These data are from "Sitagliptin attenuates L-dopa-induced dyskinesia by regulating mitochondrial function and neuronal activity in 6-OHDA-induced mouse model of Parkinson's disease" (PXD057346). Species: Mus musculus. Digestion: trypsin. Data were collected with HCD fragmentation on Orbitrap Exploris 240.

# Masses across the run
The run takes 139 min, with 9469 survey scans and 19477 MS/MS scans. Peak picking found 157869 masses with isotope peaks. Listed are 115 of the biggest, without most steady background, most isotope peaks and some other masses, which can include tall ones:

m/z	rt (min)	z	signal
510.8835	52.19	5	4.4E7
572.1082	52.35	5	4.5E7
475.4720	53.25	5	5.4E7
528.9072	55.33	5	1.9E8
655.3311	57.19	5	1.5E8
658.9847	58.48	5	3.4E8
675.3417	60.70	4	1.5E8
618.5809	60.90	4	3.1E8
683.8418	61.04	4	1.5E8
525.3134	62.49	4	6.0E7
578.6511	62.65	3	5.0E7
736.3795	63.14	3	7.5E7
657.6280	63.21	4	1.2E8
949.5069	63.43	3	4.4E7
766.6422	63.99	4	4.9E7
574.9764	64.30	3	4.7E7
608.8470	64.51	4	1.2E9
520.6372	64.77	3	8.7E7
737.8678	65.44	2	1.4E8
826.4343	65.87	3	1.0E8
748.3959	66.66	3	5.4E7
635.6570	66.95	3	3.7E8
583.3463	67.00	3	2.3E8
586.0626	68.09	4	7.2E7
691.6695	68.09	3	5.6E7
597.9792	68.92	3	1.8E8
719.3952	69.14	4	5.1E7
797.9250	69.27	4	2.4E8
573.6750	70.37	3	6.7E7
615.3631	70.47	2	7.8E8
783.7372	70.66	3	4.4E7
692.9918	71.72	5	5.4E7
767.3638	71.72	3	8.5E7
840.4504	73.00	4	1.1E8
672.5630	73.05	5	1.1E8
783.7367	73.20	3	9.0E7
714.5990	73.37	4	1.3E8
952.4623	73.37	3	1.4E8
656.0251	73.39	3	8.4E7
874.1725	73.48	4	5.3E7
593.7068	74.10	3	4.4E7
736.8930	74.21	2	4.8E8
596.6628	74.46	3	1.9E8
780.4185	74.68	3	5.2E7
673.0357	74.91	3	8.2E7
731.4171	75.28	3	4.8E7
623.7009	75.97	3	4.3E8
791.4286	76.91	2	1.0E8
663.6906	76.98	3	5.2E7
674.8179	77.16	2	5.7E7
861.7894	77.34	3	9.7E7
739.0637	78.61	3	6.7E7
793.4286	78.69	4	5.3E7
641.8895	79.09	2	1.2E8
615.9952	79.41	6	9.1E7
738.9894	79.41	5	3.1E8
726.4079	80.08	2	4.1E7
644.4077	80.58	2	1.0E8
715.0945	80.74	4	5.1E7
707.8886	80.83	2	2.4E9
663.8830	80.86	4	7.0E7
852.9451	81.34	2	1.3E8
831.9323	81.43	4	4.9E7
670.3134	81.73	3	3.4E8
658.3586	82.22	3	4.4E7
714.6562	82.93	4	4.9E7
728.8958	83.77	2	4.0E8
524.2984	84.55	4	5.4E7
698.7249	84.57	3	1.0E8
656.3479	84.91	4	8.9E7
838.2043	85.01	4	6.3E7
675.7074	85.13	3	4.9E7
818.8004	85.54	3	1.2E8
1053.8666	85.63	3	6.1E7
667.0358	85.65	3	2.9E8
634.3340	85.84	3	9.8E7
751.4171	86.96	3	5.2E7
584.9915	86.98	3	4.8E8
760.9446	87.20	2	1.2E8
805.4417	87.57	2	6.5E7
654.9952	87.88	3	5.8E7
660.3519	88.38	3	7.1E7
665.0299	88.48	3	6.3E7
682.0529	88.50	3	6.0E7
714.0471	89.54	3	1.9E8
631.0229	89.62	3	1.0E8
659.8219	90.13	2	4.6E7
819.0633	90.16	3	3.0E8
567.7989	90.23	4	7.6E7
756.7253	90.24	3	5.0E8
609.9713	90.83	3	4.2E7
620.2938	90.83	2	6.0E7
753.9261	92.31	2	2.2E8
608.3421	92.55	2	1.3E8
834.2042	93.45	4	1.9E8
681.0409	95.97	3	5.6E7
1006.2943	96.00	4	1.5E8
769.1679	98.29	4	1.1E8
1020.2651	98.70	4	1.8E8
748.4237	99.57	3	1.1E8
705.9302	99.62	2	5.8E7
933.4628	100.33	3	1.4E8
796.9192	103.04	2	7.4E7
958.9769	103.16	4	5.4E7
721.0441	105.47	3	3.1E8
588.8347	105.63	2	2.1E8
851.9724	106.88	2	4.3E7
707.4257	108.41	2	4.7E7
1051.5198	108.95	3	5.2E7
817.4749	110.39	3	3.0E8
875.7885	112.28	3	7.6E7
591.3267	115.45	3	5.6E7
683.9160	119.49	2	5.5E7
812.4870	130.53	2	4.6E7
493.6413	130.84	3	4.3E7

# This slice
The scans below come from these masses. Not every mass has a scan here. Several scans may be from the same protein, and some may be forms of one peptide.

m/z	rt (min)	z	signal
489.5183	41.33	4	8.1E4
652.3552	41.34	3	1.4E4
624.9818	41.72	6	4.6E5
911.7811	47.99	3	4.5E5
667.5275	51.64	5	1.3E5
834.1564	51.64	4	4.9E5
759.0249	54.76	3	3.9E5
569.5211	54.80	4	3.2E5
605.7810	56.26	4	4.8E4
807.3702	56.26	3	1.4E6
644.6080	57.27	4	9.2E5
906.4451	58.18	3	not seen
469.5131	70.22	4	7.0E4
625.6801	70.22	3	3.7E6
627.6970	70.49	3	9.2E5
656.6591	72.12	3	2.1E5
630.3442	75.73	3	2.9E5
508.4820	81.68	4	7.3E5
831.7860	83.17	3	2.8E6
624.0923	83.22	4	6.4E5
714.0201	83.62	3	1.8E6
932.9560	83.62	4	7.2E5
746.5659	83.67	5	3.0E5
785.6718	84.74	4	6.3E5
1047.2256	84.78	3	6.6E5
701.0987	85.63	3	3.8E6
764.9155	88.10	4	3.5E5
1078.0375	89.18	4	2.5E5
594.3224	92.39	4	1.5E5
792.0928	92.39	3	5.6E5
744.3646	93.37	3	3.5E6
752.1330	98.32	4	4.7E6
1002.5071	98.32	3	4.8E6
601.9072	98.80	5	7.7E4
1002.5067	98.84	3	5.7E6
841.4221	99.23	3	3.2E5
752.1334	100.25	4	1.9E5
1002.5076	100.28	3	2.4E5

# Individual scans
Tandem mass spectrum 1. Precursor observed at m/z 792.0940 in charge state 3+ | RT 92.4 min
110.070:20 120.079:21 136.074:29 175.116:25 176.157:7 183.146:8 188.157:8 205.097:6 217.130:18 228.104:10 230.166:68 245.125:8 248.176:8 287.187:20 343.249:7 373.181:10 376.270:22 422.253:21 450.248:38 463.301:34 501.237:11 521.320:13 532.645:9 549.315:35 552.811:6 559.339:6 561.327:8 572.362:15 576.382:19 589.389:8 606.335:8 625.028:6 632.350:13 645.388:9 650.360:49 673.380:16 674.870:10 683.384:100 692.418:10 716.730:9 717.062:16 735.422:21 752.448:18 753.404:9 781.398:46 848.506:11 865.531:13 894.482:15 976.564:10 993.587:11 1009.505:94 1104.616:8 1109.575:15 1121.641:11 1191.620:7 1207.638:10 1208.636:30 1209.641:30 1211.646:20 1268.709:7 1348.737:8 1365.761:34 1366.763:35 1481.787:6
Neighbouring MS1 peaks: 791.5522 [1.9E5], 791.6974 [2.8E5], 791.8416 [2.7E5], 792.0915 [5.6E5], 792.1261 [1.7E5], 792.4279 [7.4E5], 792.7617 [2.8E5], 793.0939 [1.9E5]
Peptide: [TMT6plex]-GYVTMLDPFQQIYGK[TMT6plex]R (0.99)
Peak annotations:
120.08	Imm-F
136.07	Imm-Y
175.12	y1
217.13	int(PF-CO)
230.17	whole tag
245.13	int(PF)
287.19	b1
373.18	int(PFQ)
422.25	a2
450.25	b2
501.24	int(PFQQ)
521.32	a3
549.32	b3
552.81	y7-NH3^2
561.33	y7^2
572.36	y3-NH3
589.39	y3
632.35	b4-H2O
650.36	b4
674.87	y9-NH3^2
683.38	y9^2
735.42	y4-NH3
752.45	y4
753.40	a5
781.40	b5
848.51	y5-NH3
865.53	y5
894.48	b6
976.56	y6-NH3
993.59	y6
1009.51	b7
1104.62	y7-NH3
1121.64	y7
1268.71	y8
1348.74	y9-NH3
1365.76	y9
1366.76	y9+i

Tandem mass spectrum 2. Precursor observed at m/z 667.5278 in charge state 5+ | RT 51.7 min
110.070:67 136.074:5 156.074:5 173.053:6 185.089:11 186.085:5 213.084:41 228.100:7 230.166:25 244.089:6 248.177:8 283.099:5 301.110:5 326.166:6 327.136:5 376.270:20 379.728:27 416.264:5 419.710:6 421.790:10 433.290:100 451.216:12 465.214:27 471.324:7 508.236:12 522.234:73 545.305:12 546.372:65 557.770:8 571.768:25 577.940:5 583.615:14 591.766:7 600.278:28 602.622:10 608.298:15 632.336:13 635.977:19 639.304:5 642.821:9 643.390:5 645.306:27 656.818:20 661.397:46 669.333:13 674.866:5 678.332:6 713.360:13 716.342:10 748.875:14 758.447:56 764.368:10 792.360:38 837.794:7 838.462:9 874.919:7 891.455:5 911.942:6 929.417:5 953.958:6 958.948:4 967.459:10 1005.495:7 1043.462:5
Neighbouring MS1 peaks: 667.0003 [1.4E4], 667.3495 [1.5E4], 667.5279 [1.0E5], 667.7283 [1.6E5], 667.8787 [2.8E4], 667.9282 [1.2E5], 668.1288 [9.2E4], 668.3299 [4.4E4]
Peptide: [TMT6plex]-SVESC[Carbamidomethyl]HNVGLLAHDGQVNEDGQPDLGK[TMT6plex] (0.99)
Peak annotations:
110.07	Imm-H
173.05	int(DG)
185.09	int(PD-CO)
186.09	int(GQ)
213.08	int(PD)
230.17	whole tag
244.09	int(NE)
301.11	int(DGQ)
326.17	int(PDL)
376.27	y1
379.73	y5^2
416.26	b2
433.29	y2
465.21	b6^2
522.23	b7^2
545.31	b3
546.37	y3
571.77	b8^2
583.62	b14^3
591.77	b9-NH3^2
600.28	b9^2
602.62	b15^3
632.34	b4
643.39	y4-H2O
645.31	b16^3
656.82	b10^2
661.40	y4
678.33	b17^3
713.36	b11^2
716.34	b18^3
748.88	b12^2
758.45	y5
764.37	a5
792.36	b5
874.92	b14^2
929.42	b6
958.95	b16-NH3^2
967.46	b16^2
1043.46	b7

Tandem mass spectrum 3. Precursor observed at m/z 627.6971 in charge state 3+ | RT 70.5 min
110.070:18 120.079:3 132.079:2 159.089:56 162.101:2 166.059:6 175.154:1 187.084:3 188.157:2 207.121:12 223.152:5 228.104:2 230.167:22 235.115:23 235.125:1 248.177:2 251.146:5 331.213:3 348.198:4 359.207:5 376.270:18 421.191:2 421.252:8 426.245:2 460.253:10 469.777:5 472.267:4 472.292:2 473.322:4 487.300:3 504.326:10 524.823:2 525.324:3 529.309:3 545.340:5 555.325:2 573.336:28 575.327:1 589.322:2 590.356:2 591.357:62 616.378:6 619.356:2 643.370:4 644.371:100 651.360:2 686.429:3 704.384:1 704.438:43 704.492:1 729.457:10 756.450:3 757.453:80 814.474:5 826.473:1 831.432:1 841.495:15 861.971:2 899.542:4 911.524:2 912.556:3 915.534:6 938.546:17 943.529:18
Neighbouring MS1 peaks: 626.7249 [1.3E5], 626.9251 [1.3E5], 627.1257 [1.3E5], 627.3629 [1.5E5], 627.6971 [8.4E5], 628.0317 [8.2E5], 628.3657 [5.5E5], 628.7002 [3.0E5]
Peptide: [TMT6plex]-ETLAIWPHLSQK[TMT6plex] (0.99)
Peak annotations:
110.07	Imm-H
159.09	Imm-W
207.12	int(PH-CO)
223.15	int(HL-CO)
230.17	whole tag
235.12	int(PH)
251.15	int(HL)
331.21	a1
348.20	int(PHL)
359.21	b1
376.27	y1
421.19	int(WPH)
421.25	y5^2
460.25	b2
469.78	y6^2
487.30	y2-NH3
504.33	y2
545.34	a3
555.33	b3-H2O
573.34	b3
589.32	b8^2
591.36	y3
616.38	a4
619.36	y8^2
644.37	b4
686.43	y4-H2O
704.44	y4
729.46	a5
757.45	b5
841.50	y5
915.53	a6
938.55	y6
943.53	b6

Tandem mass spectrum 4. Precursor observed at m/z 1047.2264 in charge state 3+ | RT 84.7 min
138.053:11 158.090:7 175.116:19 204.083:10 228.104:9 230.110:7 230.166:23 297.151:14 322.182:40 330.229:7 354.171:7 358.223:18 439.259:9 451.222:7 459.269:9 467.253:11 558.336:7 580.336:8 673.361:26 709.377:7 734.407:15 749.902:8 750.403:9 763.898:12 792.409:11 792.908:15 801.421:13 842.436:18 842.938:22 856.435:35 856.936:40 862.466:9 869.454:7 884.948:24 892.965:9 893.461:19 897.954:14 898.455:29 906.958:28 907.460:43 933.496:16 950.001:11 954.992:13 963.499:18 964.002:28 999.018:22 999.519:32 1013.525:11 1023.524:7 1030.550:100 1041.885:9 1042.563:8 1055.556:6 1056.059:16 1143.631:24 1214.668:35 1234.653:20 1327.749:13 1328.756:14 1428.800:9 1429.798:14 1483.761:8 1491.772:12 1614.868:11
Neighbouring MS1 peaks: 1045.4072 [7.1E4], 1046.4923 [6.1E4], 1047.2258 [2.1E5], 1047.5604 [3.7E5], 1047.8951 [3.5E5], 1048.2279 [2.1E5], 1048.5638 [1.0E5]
Peptide: [TMT6plex]-QTVN[Deamidated]RGPGLGSTQGQTIALPAQGLIEFR (0.99)
Peak annotations:
158.09	y1-NH3
175.12	y1
230.11	int(TQ)
230.17	whole tag
297.15	int(PAQ)
322.18	y2
330.23	a1
354.17	int(PAQG)
358.22	b1
451.22	y3
459.27	b2
467.25	y8^2
558.34	b3
580.34	int(PAQGLI)
673.36	b4
734.41	y6
763.90	b13^2
792.41	b14^2
792.91	b14^2+i
856.44	b15^2
856.94	b15^2+i
862.47	y7
869.45	b6-NH3
897.95	b16-H2O^2
898.46	b16-H2O^2+i
906.96	b16^2
907.46	b16^2+i
933.50	y8
954.99	b17-NH3^2
963.50	b17^2
964.00	b17^2+i
999.02	b18^2
999.52	b18^2+i
1013.53	y9-NH3
1023.52	b8-NH3
1030.55	y9
1055.56	b19^2
1056.06	b19^2+i
1143.63	y10
1214.67	y11
1327.75	y12
1328.76	y12+i
1428.80	y13
1429.80	y13+i

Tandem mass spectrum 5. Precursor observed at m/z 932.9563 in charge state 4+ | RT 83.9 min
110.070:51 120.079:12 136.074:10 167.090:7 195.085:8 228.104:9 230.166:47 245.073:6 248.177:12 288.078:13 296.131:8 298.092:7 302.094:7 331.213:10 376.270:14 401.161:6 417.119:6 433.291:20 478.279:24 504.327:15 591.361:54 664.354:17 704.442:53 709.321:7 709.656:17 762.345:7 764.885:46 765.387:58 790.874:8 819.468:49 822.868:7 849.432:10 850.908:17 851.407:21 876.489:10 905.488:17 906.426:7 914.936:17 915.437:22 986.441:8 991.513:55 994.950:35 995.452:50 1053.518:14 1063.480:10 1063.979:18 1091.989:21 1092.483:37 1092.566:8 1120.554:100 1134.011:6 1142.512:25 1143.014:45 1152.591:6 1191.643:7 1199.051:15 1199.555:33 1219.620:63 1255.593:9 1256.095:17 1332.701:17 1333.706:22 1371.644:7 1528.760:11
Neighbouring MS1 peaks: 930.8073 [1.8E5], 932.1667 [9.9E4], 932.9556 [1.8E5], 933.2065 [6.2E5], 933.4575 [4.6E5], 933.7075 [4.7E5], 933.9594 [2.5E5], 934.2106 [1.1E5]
Peptide: [TMT6plex]-TFLLDGDEVIITGHC[Carbamidomethyl]QGDGYRVGFGQC[Carbamidomethyl]AGK[TMT6plex] (0.99)
Peak annotations:
110.07	Imm-H
120.08	Imm-F
136.07	Imm-Y
167.09	int(GH-CO)
195.09	int(GH)
230.17	whole tag
245.07	int(DE)
288.08	int(DGD)
296.13	int(TGH)
298.09	int(HC[Carbamidomethyl])
302.09	int(GDE)
331.21	b1
376.27	y1
401.16	int(LDGD)
417.12	int(DGDE)
433.29	y2
478.28	b2
504.33	y3
591.36	b3
664.35	y4
704.44	b4
709.32	y17^3
709.66	y17^3+i
764.89	y12^2
765.39	y12^2+i
819.47	b5
849.43	y6
850.91	y14^2
851.41	y14^2+i
876.49	b6
906.43	y15-NH3^2
914.94	y15^2
915.44	y15^2+i
986.44	y16-NH3^2
991.51	b7
994.95	y16^2
995.45	y16^2+i
1053.52	y8
1063.48	y17^2
1063.98	y17^2+i
1091.99	y18^2
1092.48	y18^2+i
1092.57	a8
1120.55	b8
1142.51	y19^2
1143.01	y19^2+i
1152.59	y9
1199.05	y20^2
1199.56	y20^2+i
1219.62	b9
1255.59	y21^2
1256.10	y21^2+i
1332.70	b10
1333.71	b10+i
1528.76	y12

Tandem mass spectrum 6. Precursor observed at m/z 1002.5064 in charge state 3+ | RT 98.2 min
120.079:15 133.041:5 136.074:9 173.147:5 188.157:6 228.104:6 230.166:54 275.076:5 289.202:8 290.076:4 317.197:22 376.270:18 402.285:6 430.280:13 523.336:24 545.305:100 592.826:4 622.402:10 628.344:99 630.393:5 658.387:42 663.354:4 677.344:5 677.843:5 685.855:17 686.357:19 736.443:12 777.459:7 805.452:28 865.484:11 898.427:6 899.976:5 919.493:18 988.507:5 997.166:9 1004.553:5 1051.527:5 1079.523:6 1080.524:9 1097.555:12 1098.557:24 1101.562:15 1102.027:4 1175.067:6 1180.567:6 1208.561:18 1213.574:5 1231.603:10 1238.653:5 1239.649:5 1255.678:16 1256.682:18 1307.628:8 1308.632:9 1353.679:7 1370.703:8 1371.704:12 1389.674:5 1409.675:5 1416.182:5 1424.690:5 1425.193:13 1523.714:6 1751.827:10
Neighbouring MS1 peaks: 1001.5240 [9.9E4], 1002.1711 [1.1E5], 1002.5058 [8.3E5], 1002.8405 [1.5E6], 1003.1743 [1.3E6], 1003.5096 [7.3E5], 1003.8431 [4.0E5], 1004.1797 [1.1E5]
Peptide: [TMT6plex]-SLDLFNC[Carbamidomethyl]EVTNLN[Deamidated]AYRENVFK[TMT6plex] (0.99)
Peak annotations:
120.08	Imm-F
133.04	Imm-C(cam)
136.07	Imm-Y
230.17	whole tag
275.08	int(NC[Carbamidomethyl])
289.20	a1
290.08	int(C[Carbamidomethyl]E)
317.20	b1
376.27	y1
402.29	a2
430.28	b2
523.34	y2
545.31	b3
592.83	y7^2
622.40	y3
628.34	y8^2
630.39	a4
658.39	b4
677.34	y9-NH3^2
677.84	y9-NH3^2+i
685.86	y9^2
686.36	y9^2+i
736.44	y4
777.46	a5
805.45	b5
865.48	y5
919.49	b6
1004.55	y6-NH3
1051.53	a7
1079.52	b7
1180.57	a8
1208.56	b8
1238.65	y8-NH3
1239.65	y8-NH3+i
1255.68	y8
1256.68	y8+i
1307.63	b9
1308.63	b9+i
1353.68	y9-NH3
1370.70	y9
1371.70	y9+i

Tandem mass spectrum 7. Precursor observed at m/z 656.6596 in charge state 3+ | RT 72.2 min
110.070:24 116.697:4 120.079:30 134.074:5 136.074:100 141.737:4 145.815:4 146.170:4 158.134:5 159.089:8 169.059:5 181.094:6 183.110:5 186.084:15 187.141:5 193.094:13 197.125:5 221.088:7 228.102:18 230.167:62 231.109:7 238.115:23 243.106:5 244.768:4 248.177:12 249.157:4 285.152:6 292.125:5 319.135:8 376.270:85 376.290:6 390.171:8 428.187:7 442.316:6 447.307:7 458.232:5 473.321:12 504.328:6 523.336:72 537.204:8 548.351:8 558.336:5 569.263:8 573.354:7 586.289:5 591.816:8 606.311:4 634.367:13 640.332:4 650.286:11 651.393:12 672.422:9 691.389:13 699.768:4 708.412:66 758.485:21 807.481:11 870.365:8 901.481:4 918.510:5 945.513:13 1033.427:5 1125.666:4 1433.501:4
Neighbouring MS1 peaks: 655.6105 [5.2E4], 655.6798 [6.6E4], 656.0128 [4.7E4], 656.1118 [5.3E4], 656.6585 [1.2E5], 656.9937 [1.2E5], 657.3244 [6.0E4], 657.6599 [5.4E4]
Peptide: FGNAM[Oxidation]LYGYQVGQFK[TMT6plex] (0.99)
Peak annotations:
120.08	Imm-F
136.07	Imm-Y
186.08	int(NA)
193.09	int(YG-CO)
221.09	int(YG)
230.17	whole tag
243.11	int(GNA)
285.15	int(QVG)
292.13	int(YQ)
319.14	b3
376.27	y1
390.17	b4
523.34	y2
537.20	b5
586.29	b6-CH4SO
634.37	y3-NH3
650.29	b6
651.39	y3
691.39	y4-NH3
708.41	y4
807.48	y5
870.37	b8
918.51	y6-NH3
1033.43	b9

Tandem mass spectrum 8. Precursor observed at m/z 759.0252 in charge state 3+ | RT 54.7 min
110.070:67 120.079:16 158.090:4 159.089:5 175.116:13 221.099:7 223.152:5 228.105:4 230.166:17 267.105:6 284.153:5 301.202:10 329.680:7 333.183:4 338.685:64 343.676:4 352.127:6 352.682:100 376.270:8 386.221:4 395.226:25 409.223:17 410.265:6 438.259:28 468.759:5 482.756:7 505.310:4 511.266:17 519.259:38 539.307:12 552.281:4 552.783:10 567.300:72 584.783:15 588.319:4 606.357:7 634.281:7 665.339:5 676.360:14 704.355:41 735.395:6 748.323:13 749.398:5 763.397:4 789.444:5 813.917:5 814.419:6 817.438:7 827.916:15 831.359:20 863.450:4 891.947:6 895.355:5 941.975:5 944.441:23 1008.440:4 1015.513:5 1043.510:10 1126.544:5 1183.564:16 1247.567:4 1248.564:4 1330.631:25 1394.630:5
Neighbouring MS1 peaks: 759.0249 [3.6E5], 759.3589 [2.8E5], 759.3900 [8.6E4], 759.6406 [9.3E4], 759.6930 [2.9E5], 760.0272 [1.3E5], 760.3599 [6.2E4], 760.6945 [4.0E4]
Peptide: [TMT6plex]-AHEHIFGM[Oxidation]VLM[Oxidation]NDWSAR (0.99)
Peak annotations:
110.07	Imm-H
120.08	Imm-F
158.09	y1-NH3
159.09	Imm-W
175.12	y1
230.17	whole tag
267.11	int(HE)
284.15	b3^2
301.20	b1
333.18	y3
343.68	b4-H2O^2
352.13	int(FGM[Oxidation])
352.68	b4^2
409.22	b5^2
410.27	a2
438.26	b2
482.76	b6^2
511.27	b7^2
519.26	y4
539.31	a3
567.30	b3
584.78	b8^2
634.28	y5
676.36	a4
704.36	b4
748.32	y6
789.44	a5
817.44	b5
831.36	y7-CH4SO
895.36	y7
944.44	y8-CH4SO
1008.44	y8
1043.51	y9-CH4SO
1247.57	y11-CH4SO
1248.56	y11-CH4SO+i
1394.63	y12-CH4SO

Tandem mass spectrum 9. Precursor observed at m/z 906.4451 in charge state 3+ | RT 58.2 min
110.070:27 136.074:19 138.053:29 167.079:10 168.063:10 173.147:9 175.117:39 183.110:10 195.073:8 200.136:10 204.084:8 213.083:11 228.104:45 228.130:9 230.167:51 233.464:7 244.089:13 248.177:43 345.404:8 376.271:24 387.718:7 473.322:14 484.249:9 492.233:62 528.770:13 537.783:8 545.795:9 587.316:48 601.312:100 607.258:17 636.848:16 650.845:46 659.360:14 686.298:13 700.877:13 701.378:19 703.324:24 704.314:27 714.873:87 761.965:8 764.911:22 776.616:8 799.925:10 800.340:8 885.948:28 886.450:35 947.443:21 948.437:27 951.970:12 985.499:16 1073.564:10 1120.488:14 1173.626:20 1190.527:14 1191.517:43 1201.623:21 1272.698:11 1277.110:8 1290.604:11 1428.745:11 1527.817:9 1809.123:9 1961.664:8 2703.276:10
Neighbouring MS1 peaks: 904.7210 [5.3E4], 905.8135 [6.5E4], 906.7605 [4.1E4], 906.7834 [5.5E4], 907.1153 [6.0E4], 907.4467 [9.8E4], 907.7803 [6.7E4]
Peptide: [TMT6plex]-EIRESTGAQVQVAGDMLPNSTER (0.90)
Peak annotations:
175.12	y1
228.13	int(VAG)
230.17	whole tag
244.09	int(AGD)
492.23	y4
528.77	b8-NH3^2
601.31	b9^2
650.85	b10^2
686.30	y6-NH3
703.32	y6
714.87	b11^2
799.93	b13^2
885.95	b15^2
886.45	b15^2+i
947.44	y8
985.50	b7-NH3
1073.56	b8
1173.63	a9
1190.53	y11
1201.62	b9
1428.75	b11
1527.82	b12

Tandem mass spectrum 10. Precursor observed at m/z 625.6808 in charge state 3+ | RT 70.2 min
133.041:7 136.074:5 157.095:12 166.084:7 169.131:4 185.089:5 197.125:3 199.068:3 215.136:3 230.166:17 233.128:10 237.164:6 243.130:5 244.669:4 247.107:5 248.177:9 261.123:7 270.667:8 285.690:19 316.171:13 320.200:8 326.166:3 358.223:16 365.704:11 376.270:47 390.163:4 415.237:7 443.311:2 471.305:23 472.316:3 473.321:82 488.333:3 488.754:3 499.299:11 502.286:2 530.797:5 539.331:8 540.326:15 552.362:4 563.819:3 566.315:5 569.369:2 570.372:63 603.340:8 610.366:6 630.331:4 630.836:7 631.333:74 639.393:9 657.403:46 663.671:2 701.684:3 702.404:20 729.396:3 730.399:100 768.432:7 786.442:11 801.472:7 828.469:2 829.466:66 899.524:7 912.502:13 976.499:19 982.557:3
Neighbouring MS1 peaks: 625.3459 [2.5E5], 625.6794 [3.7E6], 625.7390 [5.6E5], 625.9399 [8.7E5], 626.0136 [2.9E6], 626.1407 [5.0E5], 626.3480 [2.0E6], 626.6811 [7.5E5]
Peptide: [TMT6plex]-QIC[Carbamidomethyl]VVM[Oxidation]LESPPK[TMT6plex] (0.99)
Peak annotations:
133.04	Imm-C(cam)
157.10	int(SP-CO)
185.09	int(SP)
215.14	int(LE-CO)
230.17	whole tag
233.13	int(M[Oxidation]L-CO)
237.16	y2^2
243.13	int(LE)
247.11	int(VM[Oxidation])
261.12	int(M[Oxidation]L)
285.69	y3^2
320.20	y4-H2O^2
358.22	b1
376.27	y1
390.16	int(M[Oxidation]LE)
443.31	a2
471.31	b2
473.32	y2
552.36	y3-H2O
570.37	y3
603.34	a3
631.33	b3
639.39	y4-H2O
657.40	y4
702.40	a4
730.40	b4
768.43	y5-H2O
786.44	y5
801.47	a5
829.47	b5
899.52	y6
912.50	b6-CH4SO
976.50	b6
982.56	y7-CH4SO

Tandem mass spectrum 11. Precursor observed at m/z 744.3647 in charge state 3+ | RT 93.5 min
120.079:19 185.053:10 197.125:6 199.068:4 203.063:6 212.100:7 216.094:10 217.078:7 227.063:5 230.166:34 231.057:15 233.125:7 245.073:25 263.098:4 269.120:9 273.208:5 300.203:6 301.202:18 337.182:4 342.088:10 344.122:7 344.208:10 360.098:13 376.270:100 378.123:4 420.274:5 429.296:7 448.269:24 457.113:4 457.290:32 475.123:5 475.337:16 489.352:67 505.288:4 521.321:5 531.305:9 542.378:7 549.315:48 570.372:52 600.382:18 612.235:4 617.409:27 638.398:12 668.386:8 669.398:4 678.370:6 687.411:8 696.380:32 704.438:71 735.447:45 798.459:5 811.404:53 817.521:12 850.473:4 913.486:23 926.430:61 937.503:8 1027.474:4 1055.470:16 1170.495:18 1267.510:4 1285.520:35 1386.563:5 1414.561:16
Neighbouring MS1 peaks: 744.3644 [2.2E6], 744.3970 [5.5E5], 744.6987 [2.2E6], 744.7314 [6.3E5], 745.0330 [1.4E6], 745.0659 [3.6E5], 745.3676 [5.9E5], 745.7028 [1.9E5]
Peptide: [TMT6plex]-AFTFDDEDDELSQLK[TMT6plex] (0.99)
Peak annotations:
120.08	Imm-F
203.06	int(DD-CO)
216.09	int(SQ)
217.08	int(DE-CO)
227.06	int(DE-H2O)
230.17	whole tag
231.06	int(DD)
245.07	int(DE)
263.10	int(FD)
273.21	a1
301.20	b1
342.09	int(DDE-H2O)
344.21	y4-NH3^2
360.10	int(DDE)
376.27	y1
378.12	int(FDD)
420.27	a2
448.27	b2
475.12	int(DDED)
489.35	y2
521.32	a3
549.32	b3
600.38	y3-NH3
617.41	y3
668.39	a4
678.37	b4-H2O
687.41	y4-NH3
696.38	b4
704.44	y4
811.40	b5
817.52	y5
926.43	b6
1027.47	a7
1055.47	b7
1170.50	b8
1267.51	b9-H2O
1285.52	b9
1386.56	a10
1414.56	b10
Probably mixed in: [TMT6plex]-NLIPMDPNGLSDPYVK[TMT6plex]/3 at m/z 744.40, with b2 457.29, y2 475.34, b3 570.37, y3 638.40, y4 735.45, b5 798.46, y5 850.47, b6 913.49, y6 937.50

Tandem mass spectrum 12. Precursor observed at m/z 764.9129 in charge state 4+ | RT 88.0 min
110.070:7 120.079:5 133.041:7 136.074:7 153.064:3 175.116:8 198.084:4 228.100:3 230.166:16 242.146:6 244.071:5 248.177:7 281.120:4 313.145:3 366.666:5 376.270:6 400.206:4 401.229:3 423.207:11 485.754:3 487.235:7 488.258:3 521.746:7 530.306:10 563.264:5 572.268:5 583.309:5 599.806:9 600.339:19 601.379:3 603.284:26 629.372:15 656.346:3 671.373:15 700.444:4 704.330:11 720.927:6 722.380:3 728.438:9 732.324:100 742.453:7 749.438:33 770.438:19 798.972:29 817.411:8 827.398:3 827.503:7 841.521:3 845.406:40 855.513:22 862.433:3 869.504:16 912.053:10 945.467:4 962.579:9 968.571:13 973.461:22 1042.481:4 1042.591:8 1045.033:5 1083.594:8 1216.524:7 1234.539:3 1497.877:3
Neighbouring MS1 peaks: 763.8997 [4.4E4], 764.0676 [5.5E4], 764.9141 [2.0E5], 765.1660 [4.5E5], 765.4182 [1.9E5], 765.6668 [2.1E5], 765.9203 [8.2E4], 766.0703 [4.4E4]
Peptide: [TMT6plex]-GNSDELQC[Carbamidomethyl]TLLVGK[TMT6plex]DVVVAPSQLR (0.99)
Peak annotations:
133.04	Imm-C(cam)
175.12	y1
230.17	whole tag
242.15	int(LQ)
313.15	int(PSQ)
401.23	b2
488.26	b3
530.31	int(GK[TMT6plex]D)
583.31	y5-NH3
600.34	y5
603.28	b4
629.37	int(VGK[TMT6plex]D)
671.37	y6
704.33	a5
720.93	y11^2
732.32	b5
749.44	y12^2
770.44	y7
798.97	y13^2
817.41	a6
827.40	b6-H2O
845.41	b6
855.51	y14^2
869.50	y8
912.05	y15^2
945.47	a7
962.58	y16^2
968.57	y9
973.46	b7
1042.59	y17^2
1045.03	b15^2
1083.59	y10
1216.52	b9-H2O
1234.54	b9
1497.88	y12

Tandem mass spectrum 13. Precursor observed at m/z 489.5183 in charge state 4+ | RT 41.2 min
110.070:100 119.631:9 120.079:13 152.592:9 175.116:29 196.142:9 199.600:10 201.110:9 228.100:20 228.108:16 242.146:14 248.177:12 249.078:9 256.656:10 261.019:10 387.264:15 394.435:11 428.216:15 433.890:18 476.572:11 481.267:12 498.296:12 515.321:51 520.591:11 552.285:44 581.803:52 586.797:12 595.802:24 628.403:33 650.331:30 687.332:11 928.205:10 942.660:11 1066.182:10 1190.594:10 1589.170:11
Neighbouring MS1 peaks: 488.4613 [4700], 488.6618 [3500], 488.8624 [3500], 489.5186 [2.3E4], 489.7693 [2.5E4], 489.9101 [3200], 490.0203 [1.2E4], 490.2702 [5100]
Peptide: [TMT6plex]-NVRDQFNSHIQLVR (0.90)
Peak annotations:
110.07	Imm-H
120.08	Imm-F
175.12	y1
242.15	int(IQ)
387.26	y3
498.30	y4-NH3
515.32	y4
552.29	b7^2
586.80	b8-H2O^2
595.80	b8^2
628.40	y5
1190.59	b8

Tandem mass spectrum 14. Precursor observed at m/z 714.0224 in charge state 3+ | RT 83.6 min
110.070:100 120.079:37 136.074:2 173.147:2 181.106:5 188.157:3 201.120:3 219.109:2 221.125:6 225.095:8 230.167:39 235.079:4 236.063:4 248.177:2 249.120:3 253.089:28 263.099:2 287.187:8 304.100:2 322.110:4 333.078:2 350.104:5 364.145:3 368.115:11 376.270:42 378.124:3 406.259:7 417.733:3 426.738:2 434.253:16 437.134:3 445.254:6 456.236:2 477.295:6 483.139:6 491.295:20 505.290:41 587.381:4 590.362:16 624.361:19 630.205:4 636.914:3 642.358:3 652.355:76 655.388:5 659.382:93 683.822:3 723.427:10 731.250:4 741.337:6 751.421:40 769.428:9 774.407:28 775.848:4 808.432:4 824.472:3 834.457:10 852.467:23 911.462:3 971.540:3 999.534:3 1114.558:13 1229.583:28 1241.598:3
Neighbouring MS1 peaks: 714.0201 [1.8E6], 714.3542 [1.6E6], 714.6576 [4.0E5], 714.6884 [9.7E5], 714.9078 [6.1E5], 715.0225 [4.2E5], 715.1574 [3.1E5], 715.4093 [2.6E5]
Peptide: [TMT6plex]-GFAFVTFDDHDS[Dehydrated]VDK[TMT6plex] (0.90)
Peak annotations:
110.07	Imm-H
120.08	Imm-F
201.12	int(VT)
219.11	int(FA)
221.13	int(TF-CO)
225.10	int(DH-CO)
230.17	whole tag
249.12	int(TF)
253.09	int(DH)
263.10	int(FD)
287.19	b1
304.10	int(HDS[Dehydrated]-H2O)
322.11	int(HDS[Dehydrated])
364.15	int(TFD)
368.12	int(DDH)
376.27	y1
378.12	int(FDD)
406.26	a2
434.25	b2
437.13	int(DHDS[Dehydrated])
456.24	y6^2
477.30	a3
483.14	int(DDHD)
491.30	y2
505.29	b3
590.36	y3
624.36	a4
642.36	y4-NH3
652.36	b4
659.38	y4
683.82	b10^2
723.43	a5
741.34	b11^2
751.42	b5
774.41	y5
775.85	b12^2
824.47	a6
834.46	b6-H2O
852.47	b6
911.46	y6
971.54	a7
999.53	b7
1114.56	b8
1229.58	b9

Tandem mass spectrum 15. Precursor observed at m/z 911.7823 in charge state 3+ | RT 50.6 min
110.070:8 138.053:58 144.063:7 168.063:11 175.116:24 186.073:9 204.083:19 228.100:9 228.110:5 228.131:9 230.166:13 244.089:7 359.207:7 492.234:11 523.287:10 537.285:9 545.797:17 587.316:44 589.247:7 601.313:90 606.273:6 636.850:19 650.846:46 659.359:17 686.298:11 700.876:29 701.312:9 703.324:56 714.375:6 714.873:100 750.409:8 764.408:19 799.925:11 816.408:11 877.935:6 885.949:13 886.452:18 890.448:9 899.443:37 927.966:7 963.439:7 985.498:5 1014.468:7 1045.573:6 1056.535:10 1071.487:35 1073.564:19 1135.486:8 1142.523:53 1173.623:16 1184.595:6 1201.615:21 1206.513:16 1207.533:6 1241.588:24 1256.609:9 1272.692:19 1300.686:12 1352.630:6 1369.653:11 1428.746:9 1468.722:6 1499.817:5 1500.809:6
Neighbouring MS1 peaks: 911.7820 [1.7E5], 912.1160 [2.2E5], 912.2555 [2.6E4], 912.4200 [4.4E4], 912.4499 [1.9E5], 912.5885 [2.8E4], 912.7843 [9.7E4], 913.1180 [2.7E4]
Against scan 9, this peptide measures about 16.01 Da heavier. The peaks in common include that scan's b10^2, b11, b11^2, b13^2, b15^2, y1, y4 and y6. Shifted by that mass: scan 9's y8 to 963.44, y11 to 1206.51.
Peptide: [TMT6plex]-EIRESTGAQVQVAGDM[Oxidation]LPNSTER (0.99)
Peak annotations:
175.12	y1
228.13	int(QV)
230.17	whole tag
244.09	int(AGD)
359.21	b1
492.23	y4
537.29	b8^2
589.25	y5-NH3
601.31	b9^2
606.27	y5
650.85	b10^2
686.30	y6-NH3
703.32	y6
714.87	b11^2
764.41	b12^2
799.93	b13^2
816.41	y7
885.95	b15^2
886.45	b15^2+i
890.45	p-CH4SO^3
899.44	y8-CH4SO
963.44	y8
985.50	b7-NH3
1014.47	y9-CH4SO
1045.57	a8
1056.54	b8-NH3
1071.49	y10-CH4SO
1073.56	b8
1135.49	y10
1142.52	y11-CH4SO
1173.62	a9
1184.60	b9-NH3
1201.62	b9
1206.51	y11
1241.59	y12-CH4SO
1272.69	a10
1300.69	b10
1369.65	y13-CH4SO
1428.75	b11
1468.72	y14-CH4SO

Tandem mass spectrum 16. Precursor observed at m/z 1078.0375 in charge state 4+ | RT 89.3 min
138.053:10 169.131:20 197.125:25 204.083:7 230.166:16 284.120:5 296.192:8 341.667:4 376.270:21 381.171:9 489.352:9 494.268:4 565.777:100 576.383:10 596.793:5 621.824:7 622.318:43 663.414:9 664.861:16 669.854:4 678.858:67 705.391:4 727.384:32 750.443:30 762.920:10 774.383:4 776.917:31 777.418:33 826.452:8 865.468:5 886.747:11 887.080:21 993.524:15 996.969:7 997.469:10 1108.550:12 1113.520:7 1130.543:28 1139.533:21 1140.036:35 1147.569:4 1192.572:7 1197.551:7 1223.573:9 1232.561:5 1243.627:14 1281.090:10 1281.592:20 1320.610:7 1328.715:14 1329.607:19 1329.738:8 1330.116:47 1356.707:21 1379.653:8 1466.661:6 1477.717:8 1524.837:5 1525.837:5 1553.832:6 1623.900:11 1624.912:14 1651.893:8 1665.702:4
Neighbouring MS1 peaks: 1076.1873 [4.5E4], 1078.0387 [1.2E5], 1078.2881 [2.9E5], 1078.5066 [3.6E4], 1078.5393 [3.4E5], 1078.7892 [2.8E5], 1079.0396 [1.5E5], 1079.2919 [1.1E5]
Peptide: [TMT6plex]-EGSRDAGLDLLPVVPPAN[Deamidated]GVEGVRVDQDDDQDSSSLK[TMT6plex] (0.90)
Peak annotations:
169.13	int(PV-CO)
197.13	int(PV)
230.17	whole tag
284.12	int(PAN[Deamidated])
296.19	int(PVV)
376.27	y1
381.17	int(PPAN[Deamidated])
489.35	y2
565.78	b9^2
576.38	y3
622.32	b10^2
663.41	y4
669.85	b11-H2O^2
678.86	b11^2
727.38	b12^2
750.44	y5
774.38	b5
776.92	b13^2
777.42	b13^2+i
826.45	b14^2
865.47	y6
886.75	y23^3
887.08	y23^3+i
993.52	y7
996.97	y16^2
997.47	y16^2+i
1108.55	y8
1113.52	b9-NH3
1130.54	b9
1139.53	y19^2
1140.04	y19^2+i
1223.57	y9
1232.56	y21^2
1243.63	b10
1281.09	y22^2
1281.59	y22^2+i
1328.72	a11
1329.61	y23^2
1330.12	y23^2+i
1356.71	b11
1466.66	y11
1623.90	a14
1624.91	a14+i
1651.89	b14

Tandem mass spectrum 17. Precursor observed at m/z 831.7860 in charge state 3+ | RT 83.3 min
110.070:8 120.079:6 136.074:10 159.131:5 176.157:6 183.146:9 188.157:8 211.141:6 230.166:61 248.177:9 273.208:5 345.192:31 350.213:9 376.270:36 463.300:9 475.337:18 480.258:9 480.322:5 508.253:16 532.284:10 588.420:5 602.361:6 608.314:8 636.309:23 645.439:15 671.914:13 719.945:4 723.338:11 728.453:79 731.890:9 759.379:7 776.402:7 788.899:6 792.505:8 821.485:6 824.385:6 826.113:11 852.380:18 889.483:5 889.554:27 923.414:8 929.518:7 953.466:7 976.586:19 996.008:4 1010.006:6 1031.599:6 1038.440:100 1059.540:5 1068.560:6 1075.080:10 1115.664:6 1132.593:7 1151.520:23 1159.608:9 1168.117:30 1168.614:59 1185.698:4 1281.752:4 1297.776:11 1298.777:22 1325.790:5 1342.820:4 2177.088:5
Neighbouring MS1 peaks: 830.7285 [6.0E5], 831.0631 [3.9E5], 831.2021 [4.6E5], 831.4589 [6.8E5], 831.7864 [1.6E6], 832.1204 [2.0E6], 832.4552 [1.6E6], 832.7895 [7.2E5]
Peptide: [TMT6plex]-DYQSEADLPIRSPFGIVK[TMT6plex] (0.99)
Peak annotations:
120.08	Imm-F
136.07	Imm-Y
183.15	int(LP-CO)
211.14	int(LP)
230.17	whole tag
345.19	b1
376.27	y1
475.34	y2
480.26	a2
480.32	int(LPIR)
508.25	b2
588.42	y3
608.31	a3
636.31	b3
645.44	y4
671.91	y10^2
719.95	y11-NH3^2
723.34	b4
728.45	y11^2
759.38	b11^2
792.51	y5
821.49	y13^2
824.39	a5
826.11	p-NH3^3
852.38	b5
889.55	y6
923.41	b6
929.52	y15^2
953.47	b15^2
976.59	y7
1010.01	b16^2
1038.44	b7
1059.54	b17^2
1075.08	y17^2
1115.66	y8-NH3
1151.52	b8
1325.79	y10-NH3
1342.82	y10

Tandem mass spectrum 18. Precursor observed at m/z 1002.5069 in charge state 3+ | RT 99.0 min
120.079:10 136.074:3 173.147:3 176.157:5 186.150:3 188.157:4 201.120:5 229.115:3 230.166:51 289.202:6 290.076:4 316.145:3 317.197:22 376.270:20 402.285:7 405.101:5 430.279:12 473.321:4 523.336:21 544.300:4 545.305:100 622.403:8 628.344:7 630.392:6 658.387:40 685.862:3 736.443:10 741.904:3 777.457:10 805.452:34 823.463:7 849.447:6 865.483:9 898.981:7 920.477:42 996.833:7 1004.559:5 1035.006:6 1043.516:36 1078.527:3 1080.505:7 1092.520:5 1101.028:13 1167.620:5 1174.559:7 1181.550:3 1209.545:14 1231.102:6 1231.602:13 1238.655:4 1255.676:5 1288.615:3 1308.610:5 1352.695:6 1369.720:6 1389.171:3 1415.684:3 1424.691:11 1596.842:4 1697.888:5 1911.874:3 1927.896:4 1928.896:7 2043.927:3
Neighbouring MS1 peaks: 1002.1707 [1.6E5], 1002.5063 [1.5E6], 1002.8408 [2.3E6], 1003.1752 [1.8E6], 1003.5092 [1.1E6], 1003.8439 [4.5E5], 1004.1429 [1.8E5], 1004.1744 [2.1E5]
Same precursor as scan 6. A modification may sit on another residue here, which would move the fragments between the two sites. Recurring here: scan 6's b5, y1, y2, y3, y4, y5, y8 and y8^2.
Peptide: [TMT6plex]-SLDLFN[Deamidated]C[Carbamidomethyl]EVTNLNAYRENVFK[TMT6plex] (0.99)
Peak annotations:
120.08	Imm-F
136.07	Imm-Y
201.12	int(VT)
229.12	int(LD)
230.17	whole tag
289.20	a1
290.08	int(C[Carbamidomethyl]E)
317.20	b1
376.27	y1
402.29	a2
405.10	int(N[Deamidated]C[Carbamidomethyl]E)
430.28	b2
523.34	y2
545.31	b3
622.40	y3
628.34	y8^2
630.39	a4
658.39	b4
736.44	y4
741.90	y10^2
777.46	a5
805.45	b5
849.45	y12^2
865.48	y5
898.98	y13^2
920.48	b6
996.83	p-NH3^3
1004.56	y6-NH3
1035.01	y15-NH3^2
1043.52	y15^2
1080.51	b7
1092.52	y16-NH3^2
1101.03	y16^2
1167.62	y7-NH3
1174.56	y17^2
1181.55	a8
1209.55	b8
1231.10	y18^2
1231.60	y18^2+i
1238.66	y8-NH3
1255.68	y8
1288.62	y19^2
1308.61	b9
1352.70	y9-NH3
1369.72	y9
1596.84	y11
1697.89	y12

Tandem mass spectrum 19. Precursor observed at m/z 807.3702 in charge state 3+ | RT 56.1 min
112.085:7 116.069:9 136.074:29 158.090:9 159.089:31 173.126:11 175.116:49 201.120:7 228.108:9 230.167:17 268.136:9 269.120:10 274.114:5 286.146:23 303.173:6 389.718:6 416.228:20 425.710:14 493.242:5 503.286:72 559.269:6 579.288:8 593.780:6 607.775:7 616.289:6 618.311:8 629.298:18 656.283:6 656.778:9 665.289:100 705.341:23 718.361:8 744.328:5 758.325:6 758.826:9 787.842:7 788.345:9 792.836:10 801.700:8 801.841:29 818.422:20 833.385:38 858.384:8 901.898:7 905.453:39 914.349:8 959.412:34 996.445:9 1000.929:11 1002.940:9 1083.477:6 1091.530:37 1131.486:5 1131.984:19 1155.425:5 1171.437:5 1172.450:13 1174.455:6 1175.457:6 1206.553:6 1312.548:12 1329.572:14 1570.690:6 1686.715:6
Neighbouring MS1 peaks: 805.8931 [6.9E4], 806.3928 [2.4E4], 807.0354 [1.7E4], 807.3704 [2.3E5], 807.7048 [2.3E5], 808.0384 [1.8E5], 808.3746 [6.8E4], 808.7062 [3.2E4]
Peptide: [TMT6plex]-GEYRDYSNDWSLSDTVQR (0.99)
Peak annotations:
112.09	Imm-R-NH3
136.07	Imm-Y
158.09	y1-NH3
159.09	Imm-W
173.13	int(SL-CO)
175.12	y1
201.12	int(SL)
230.17	whole tag
274.11	int(WS)
286.15	y2-NH3
303.17	y2
416.23	b2
425.71	b5^2
503.29	y4
579.29	b3
607.78	b8^2
618.31	y5
656.28	b9-H2O^2
656.78	b9-NH3^2
665.29	b9^2
705.34	y6
718.36	b4-NH3
758.33	b10^2
758.83	b10^2+i
792.84	b11-H2O^2
801.70	p-NH3^3
801.84	b11^2
818.42	y7
833.39	b5-NH3
858.38	b12^2
901.90	b13^2
905.45	y8
959.41	b14^2
996.45	b6-NH3
1000.93	b15-H2O^2
1002.94	y16^2
1083.48	b7-NH3
1091.53	y9
1206.55	y10
1312.55	b9-NH3
1329.57	b9
1570.69	y13

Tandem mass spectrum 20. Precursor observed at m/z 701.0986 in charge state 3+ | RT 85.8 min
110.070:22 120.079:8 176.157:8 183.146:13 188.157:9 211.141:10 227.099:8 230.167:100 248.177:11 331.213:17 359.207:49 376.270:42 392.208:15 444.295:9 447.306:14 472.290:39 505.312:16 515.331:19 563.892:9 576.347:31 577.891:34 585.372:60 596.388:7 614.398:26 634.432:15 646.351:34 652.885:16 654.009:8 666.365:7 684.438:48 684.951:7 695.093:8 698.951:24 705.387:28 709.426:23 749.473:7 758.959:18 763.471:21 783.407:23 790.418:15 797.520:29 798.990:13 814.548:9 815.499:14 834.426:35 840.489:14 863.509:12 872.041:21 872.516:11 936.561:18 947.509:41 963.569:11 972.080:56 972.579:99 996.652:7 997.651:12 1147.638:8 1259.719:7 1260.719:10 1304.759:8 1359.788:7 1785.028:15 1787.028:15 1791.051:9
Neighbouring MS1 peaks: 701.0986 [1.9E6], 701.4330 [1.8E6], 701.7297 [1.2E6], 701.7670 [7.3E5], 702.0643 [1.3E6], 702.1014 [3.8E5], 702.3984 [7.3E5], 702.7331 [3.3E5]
Peptide: [TMT6plex]-ELLVLK[TMT6plex]LEEAEK[TMT6plex] (0.99)
Peak annotations:
230.17	whole tag
331.21	a1
359.21	b1
376.27	y1
444.30	a2
472.29	b2
505.31	y2
576.35	y3
577.89	b6^2
585.37	b3
634.43	b7^2
652.89	y7^2
684.44	b4
695.09	p-H2O^3
698.95	b8^2
705.39	y4
709.43	y8^2
758.96	y9^2
763.47	b9^2
797.52	b5
798.99	b10^2
815.50	y10^2
834.43	y5
863.51	b11^2
872.04	y11^2
947.51	y6
1304.76	y7

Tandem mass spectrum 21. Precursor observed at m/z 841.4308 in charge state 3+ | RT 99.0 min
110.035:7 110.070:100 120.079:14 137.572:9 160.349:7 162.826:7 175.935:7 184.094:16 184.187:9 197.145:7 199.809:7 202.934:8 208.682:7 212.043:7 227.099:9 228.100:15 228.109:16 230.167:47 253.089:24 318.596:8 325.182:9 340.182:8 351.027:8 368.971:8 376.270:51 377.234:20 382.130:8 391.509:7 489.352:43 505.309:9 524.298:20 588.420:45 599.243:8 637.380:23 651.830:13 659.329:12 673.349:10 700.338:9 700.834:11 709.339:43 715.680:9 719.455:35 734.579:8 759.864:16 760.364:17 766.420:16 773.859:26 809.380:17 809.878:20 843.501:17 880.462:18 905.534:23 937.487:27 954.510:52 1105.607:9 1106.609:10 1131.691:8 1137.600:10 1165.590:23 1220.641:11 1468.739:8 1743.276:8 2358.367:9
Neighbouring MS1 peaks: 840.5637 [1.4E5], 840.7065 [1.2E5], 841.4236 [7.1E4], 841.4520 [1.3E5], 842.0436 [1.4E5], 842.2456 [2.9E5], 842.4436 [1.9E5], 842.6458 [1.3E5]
Peptide: [TMT6plex]-FFLENGK[Succinyl]HDEAWMVLK[TMT6plex] (0.90)
Peak annotations:
110.07	Imm-H
120.08	Imm-F
230.17	whole tag
253.09	int(HD)
376.27	y1
377.23	b1
382.13	int(HDE)
489.35	y2
524.30	b2
588.42	y3
637.38	b3
651.83	b8^2
700.34	b9-H2O^2
700.83	b9-NH3^2
709.34	b9^2
719.46	y4
766.42	b4
773.86	b10^2
809.38	b11^2
809.88	b11^2+i
880.46	b5
905.53	y5
937.49	b6
1105.61	y7
1106.61	y7+i
1137.60	a7
1165.59	b7
1220.64	y8

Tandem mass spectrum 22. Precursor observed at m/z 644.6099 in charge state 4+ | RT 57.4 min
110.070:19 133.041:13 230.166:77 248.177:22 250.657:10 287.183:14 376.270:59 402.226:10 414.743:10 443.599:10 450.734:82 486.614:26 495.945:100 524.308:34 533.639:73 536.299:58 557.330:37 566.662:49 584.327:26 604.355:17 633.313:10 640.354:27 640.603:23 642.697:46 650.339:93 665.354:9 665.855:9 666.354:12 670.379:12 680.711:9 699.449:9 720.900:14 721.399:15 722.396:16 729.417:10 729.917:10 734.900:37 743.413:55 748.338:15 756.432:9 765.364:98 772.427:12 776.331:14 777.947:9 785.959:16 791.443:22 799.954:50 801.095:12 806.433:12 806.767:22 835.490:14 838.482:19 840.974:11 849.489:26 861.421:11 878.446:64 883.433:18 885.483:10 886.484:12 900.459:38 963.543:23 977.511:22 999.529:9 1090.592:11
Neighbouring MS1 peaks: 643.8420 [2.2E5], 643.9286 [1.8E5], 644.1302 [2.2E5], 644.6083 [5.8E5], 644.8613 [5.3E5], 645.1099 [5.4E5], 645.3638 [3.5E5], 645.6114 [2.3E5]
Peptide: [TMT6plex]-NRTPSDVK[TMT6plex]ELVLDNC[Carbamidomethyl]K[TMT6plex] (0.99)
Peak annotations:
133.04	Imm-C(cam)
230.17	whole tag
250.66	b2^2
376.27	y1
450.73	b6^2
495.95	b9^3
533.64	b10^3
536.30	y2
566.66	b11^3
584.33	b3-NH3
604.36	b12^3
633.31	y3-NH3
640.35	p-NH3^4
640.60	p-NH3^4+i
642.70	b13^3
650.34	y3
670.38	b8-NH3^2
680.71	b14^3
699.45	int(VK[TMT6plex]EL)
734.90	b9-NH3^2
743.41	b9^2
748.34	y4-NH3
756.43	int(PSDVK[TMT6plex])
765.36	y4
791.44	b10-NH3^2
799.95	b10^2
838.48	y10^2
840.97	b11-NH3^2
849.49	b11^2
861.42	y5-NH3
878.45	y5
883.43	b6-NH3
900.46	b6
963.54	b13^2
977.51	y6
999.53	b7
1090.59	y7

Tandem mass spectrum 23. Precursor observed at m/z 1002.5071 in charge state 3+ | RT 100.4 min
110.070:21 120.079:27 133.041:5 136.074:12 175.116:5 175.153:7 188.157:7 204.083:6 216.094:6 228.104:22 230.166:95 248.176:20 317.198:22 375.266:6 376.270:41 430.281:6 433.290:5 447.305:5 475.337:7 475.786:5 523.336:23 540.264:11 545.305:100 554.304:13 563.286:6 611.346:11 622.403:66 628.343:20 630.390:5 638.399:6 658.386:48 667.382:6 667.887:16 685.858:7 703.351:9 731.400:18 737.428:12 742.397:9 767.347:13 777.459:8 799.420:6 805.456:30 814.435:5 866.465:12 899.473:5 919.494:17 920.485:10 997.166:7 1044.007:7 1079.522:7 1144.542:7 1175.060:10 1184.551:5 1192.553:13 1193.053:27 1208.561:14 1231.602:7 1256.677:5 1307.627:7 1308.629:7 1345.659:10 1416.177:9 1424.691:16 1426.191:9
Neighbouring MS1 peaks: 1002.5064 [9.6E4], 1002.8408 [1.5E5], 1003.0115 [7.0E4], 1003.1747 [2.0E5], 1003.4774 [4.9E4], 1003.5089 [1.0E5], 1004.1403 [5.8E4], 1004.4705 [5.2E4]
The same precursor as scan 18. A modification may sit on another residue here, which would move the fragments between the two sites. The peaks in common include scan 18's b1, b2, b3, b4, b5, y1, y2 and y3.
Peptide: [TMT6plex]-SLDLFNC[Carbamidomethyl]EVTNLNAYREN[Deamidated]VFK[TMT6plex] (0.99)
Peak annotations:
120.08	Imm-F
133.04	Imm-C(cam)
136.07	Imm-Y
216.09	int(TN)
230.17	whole tag
317.20	b1
376.27	y1
430.28	b2
523.34	y2
545.31	b3
622.40	y3
630.39	a4
658.39	b4
685.86	y9^2
737.43	y4
742.40	y10^2
777.46	a5
799.42	y11^2
805.46	b5
866.47	y5
899.47	y13^2
919.49	b6
1044.01	y15^2
1079.52	b7
1192.55	b18^2
1193.05	b18^2+i
1208.56	b8
1307.63	b9
1308.63	b9+i

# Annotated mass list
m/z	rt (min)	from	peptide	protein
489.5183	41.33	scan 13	[TMT6plex]-NVRDQFNSHIQLVR	Rnf214
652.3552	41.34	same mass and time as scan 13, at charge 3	[TMT6plex]-NVRDQFNSHIQLVR	Rnf214
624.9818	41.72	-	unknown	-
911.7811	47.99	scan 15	[TMT6plex]-EIRESTGAQVQVAGDM[Oxidation]LPNSTER	Pcbp2 (or a close relative)
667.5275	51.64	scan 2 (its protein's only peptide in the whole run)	[TMT6plex]-SVESC[Carbamidomethyl]HNVGLLAHDGQVNEDGQPDLGK[TMT6plex]	Coa7 (rests on one peptide)
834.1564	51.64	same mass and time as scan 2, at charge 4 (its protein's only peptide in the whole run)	[TMT6plex]-SVESC[Carbamidomethyl]HNVGLLAHDGQVNEDGQPDLGK[TMT6plex]	Coa7 (rests on one peptide)
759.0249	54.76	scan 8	[TMT6plex]-AHEHIFGM[Oxidation]VLM[Oxidation]NDWSAR	Fah
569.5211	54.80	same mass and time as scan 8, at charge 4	[TMT6plex]-AHEHIFGM[Oxidation]VLM[Oxidation]NDWSAR	Fah
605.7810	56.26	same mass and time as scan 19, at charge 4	[TMT6plex]-GEYRDYSNDWSLSDTVQR	Vipas39
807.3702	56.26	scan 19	[TMT6plex]-GEYRDYSNDWSLSDTVQR	Vipas39
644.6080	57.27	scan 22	[TMT6plex]-NRTPSDVK[TMT6plex]ELVLDNC[Carbamidomethyl]K[TMT6plex]	Anp32a
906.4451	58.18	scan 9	[TMT6plex]-EIRESTGAQVQVAGDMLPNSTER	Pcbp2 (or a close relative)
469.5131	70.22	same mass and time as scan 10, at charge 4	[TMT6plex]-QIC[Carbamidomethyl]VVM[Oxidation]LESPPK[TMT6plex]	Pcbp2 (or a close relative)
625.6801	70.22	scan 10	[TMT6plex]-QIC[Carbamidomethyl]VVM[Oxidation]LESPPK[TMT6plex]	Pcbp2 (or a close relative)
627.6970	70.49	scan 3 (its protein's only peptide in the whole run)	[TMT6plex]-ETLAIWPHLSQK[TMT6plex]	Cacna1e (rests on one peptide)
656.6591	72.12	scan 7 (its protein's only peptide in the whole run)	FGNAM[Oxidation]LYGYQVGQFK[TMT6plex]	Lactb (rests on one peptide)
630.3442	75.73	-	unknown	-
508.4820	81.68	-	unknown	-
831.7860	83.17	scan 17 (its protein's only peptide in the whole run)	[TMT6plex]-DYQSEADLPIRSPFGIVK[TMT6plex]	Znf638 (rests on one peptide)
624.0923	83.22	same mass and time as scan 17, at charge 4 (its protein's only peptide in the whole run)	[TMT6plex]-DYQSEADLPIRSPFGIVK[TMT6plex]	Znf638 (rests on one peptide)
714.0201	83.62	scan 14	[TMT6plex]-GFAFVTFDDHDS[Dehydrated]VDK[TMT6plex]	Hnrnpa1
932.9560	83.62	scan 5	[TMT6plex]-TFLLDGDEVIITGHC[Carbamidomethyl]QGDGYRVGFGQC[Carbamidomethyl]AGK[TMT6plex]	Fah
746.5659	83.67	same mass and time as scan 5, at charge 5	[TMT6plex]-TFLLDGDEVIITGHC[Carbamidomethyl]QGDGYRVGFGQC[Carbamidomethyl]AGK[TMT6plex]	Fah
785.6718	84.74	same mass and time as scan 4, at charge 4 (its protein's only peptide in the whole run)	[TMT6plex]-QTVN[Deamidated]RGPGLGSTQGQTIALPAQGLIEFR	Pura (rests on one peptide)
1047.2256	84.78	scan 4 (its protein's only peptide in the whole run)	[TMT6plex]-QTVN[Deamidated]RGPGLGSTQGQTIALPAQGLIEFR	Pura (rests on one peptide)
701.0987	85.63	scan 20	[TMT6plex]-ELLVLK[TMT6plex]LEEAEK[TMT6plex]	Rnf214
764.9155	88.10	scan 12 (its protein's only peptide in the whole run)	[TMT6plex]-GNSDELQC[Carbamidomethyl]TLLVGK[TMT6plex]DVVVAPSQLR	Rimbp2 (rests on one peptide)
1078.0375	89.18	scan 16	[TMT6plex]-EGSRDAGLDLLPVVPPAN[Deamidated]GVEGVRVDQDDDQDSSSLK[TMT6plex]	Rnf214
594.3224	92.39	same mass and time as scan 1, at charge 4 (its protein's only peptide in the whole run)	[TMT6plex]-GYVTMLDPFQQIYGK[TMT6plex]R	Slc5a7 (rests on one peptide)
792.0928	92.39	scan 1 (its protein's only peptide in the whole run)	[TMT6plex]-GYVTMLDPFQQIYGK[TMT6plex]R	Slc5a7 (rests on one peptide)
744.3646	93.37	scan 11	[TMT6plex]-AFTFDDEDDELSQLK[TMT6plex]	Vipas39
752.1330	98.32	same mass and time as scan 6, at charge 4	[TMT6plex]-SLDLFNC[Carbamidomethyl]EVTNLN[Deamidated]AYRENVFK[TMT6plex]	Anp32a
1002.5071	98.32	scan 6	[TMT6plex]-SLDLFNC[Carbamidomethyl]EVTNLN[Deamidated]AYRENVFK[TMT6plex]	Anp32a
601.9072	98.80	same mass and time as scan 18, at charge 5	[TMT6plex]-SLDLFN[Deamidated]C[Carbamidomethyl]EVTNLNAYRENVFK[TMT6plex]	Anp32a
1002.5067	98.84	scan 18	[TMT6plex]-SLDLFN[Deamidated]C[Carbamidomethyl]EVTNLNAYRENVFK[TMT6plex]	Anp32a
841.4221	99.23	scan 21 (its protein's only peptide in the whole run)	[TMT6plex]-FFLENGK[Succinyl]HDEAWMVLK[TMT6plex]	Sv2a (rests on one peptide)
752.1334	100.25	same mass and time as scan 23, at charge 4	[TMT6plex]-SLDLFNC[Carbamidomethyl]EVTNLNAYREN[Deamidated]VFK[TMT6plex]	Anp32a
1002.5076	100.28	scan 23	[TMT6plex]-SLDLFNC[Carbamidomethyl]EVTNLNAYREN[Deamidated]VFK[TMT6plex]	Anp32a

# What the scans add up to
- Scans 5 and 8: 2 peptides of Fumarylacetoacetase (Fah, P35505). These scans cover residues 221-237 and 382-411 of its 419 residues.
- Scans 6, 18, 22 and 23: 2 peptides of Acidic leucine-rich nuclear phosphoprotein 32 family member A (Anp32a, O35381). These scans cover residues 13-28 and 117-137 of its 247 residues.
- Scans 9, 10 and 15: 2 peptides of Poly(rC)-binding protein 2 (Pcbp2, Q61990). These scans cover residues 122-144 and 161-172 of its 362 residues. Each could also come from a close relative.
- Scans 11 and 19: 2 peptides of Spermatogenesis-defective protein 39 homolog (Vipas39, Q8BGQ1). These scans cover residues 19-33 and 144-161 of its 491 residues.
- Scans 13, 16 and 20: 3 peptides of RING finger protein 214 (Rnf214, Q8BFU3). These scans cover residues 162-198, 361-372 and 410-423 of its 668 residues.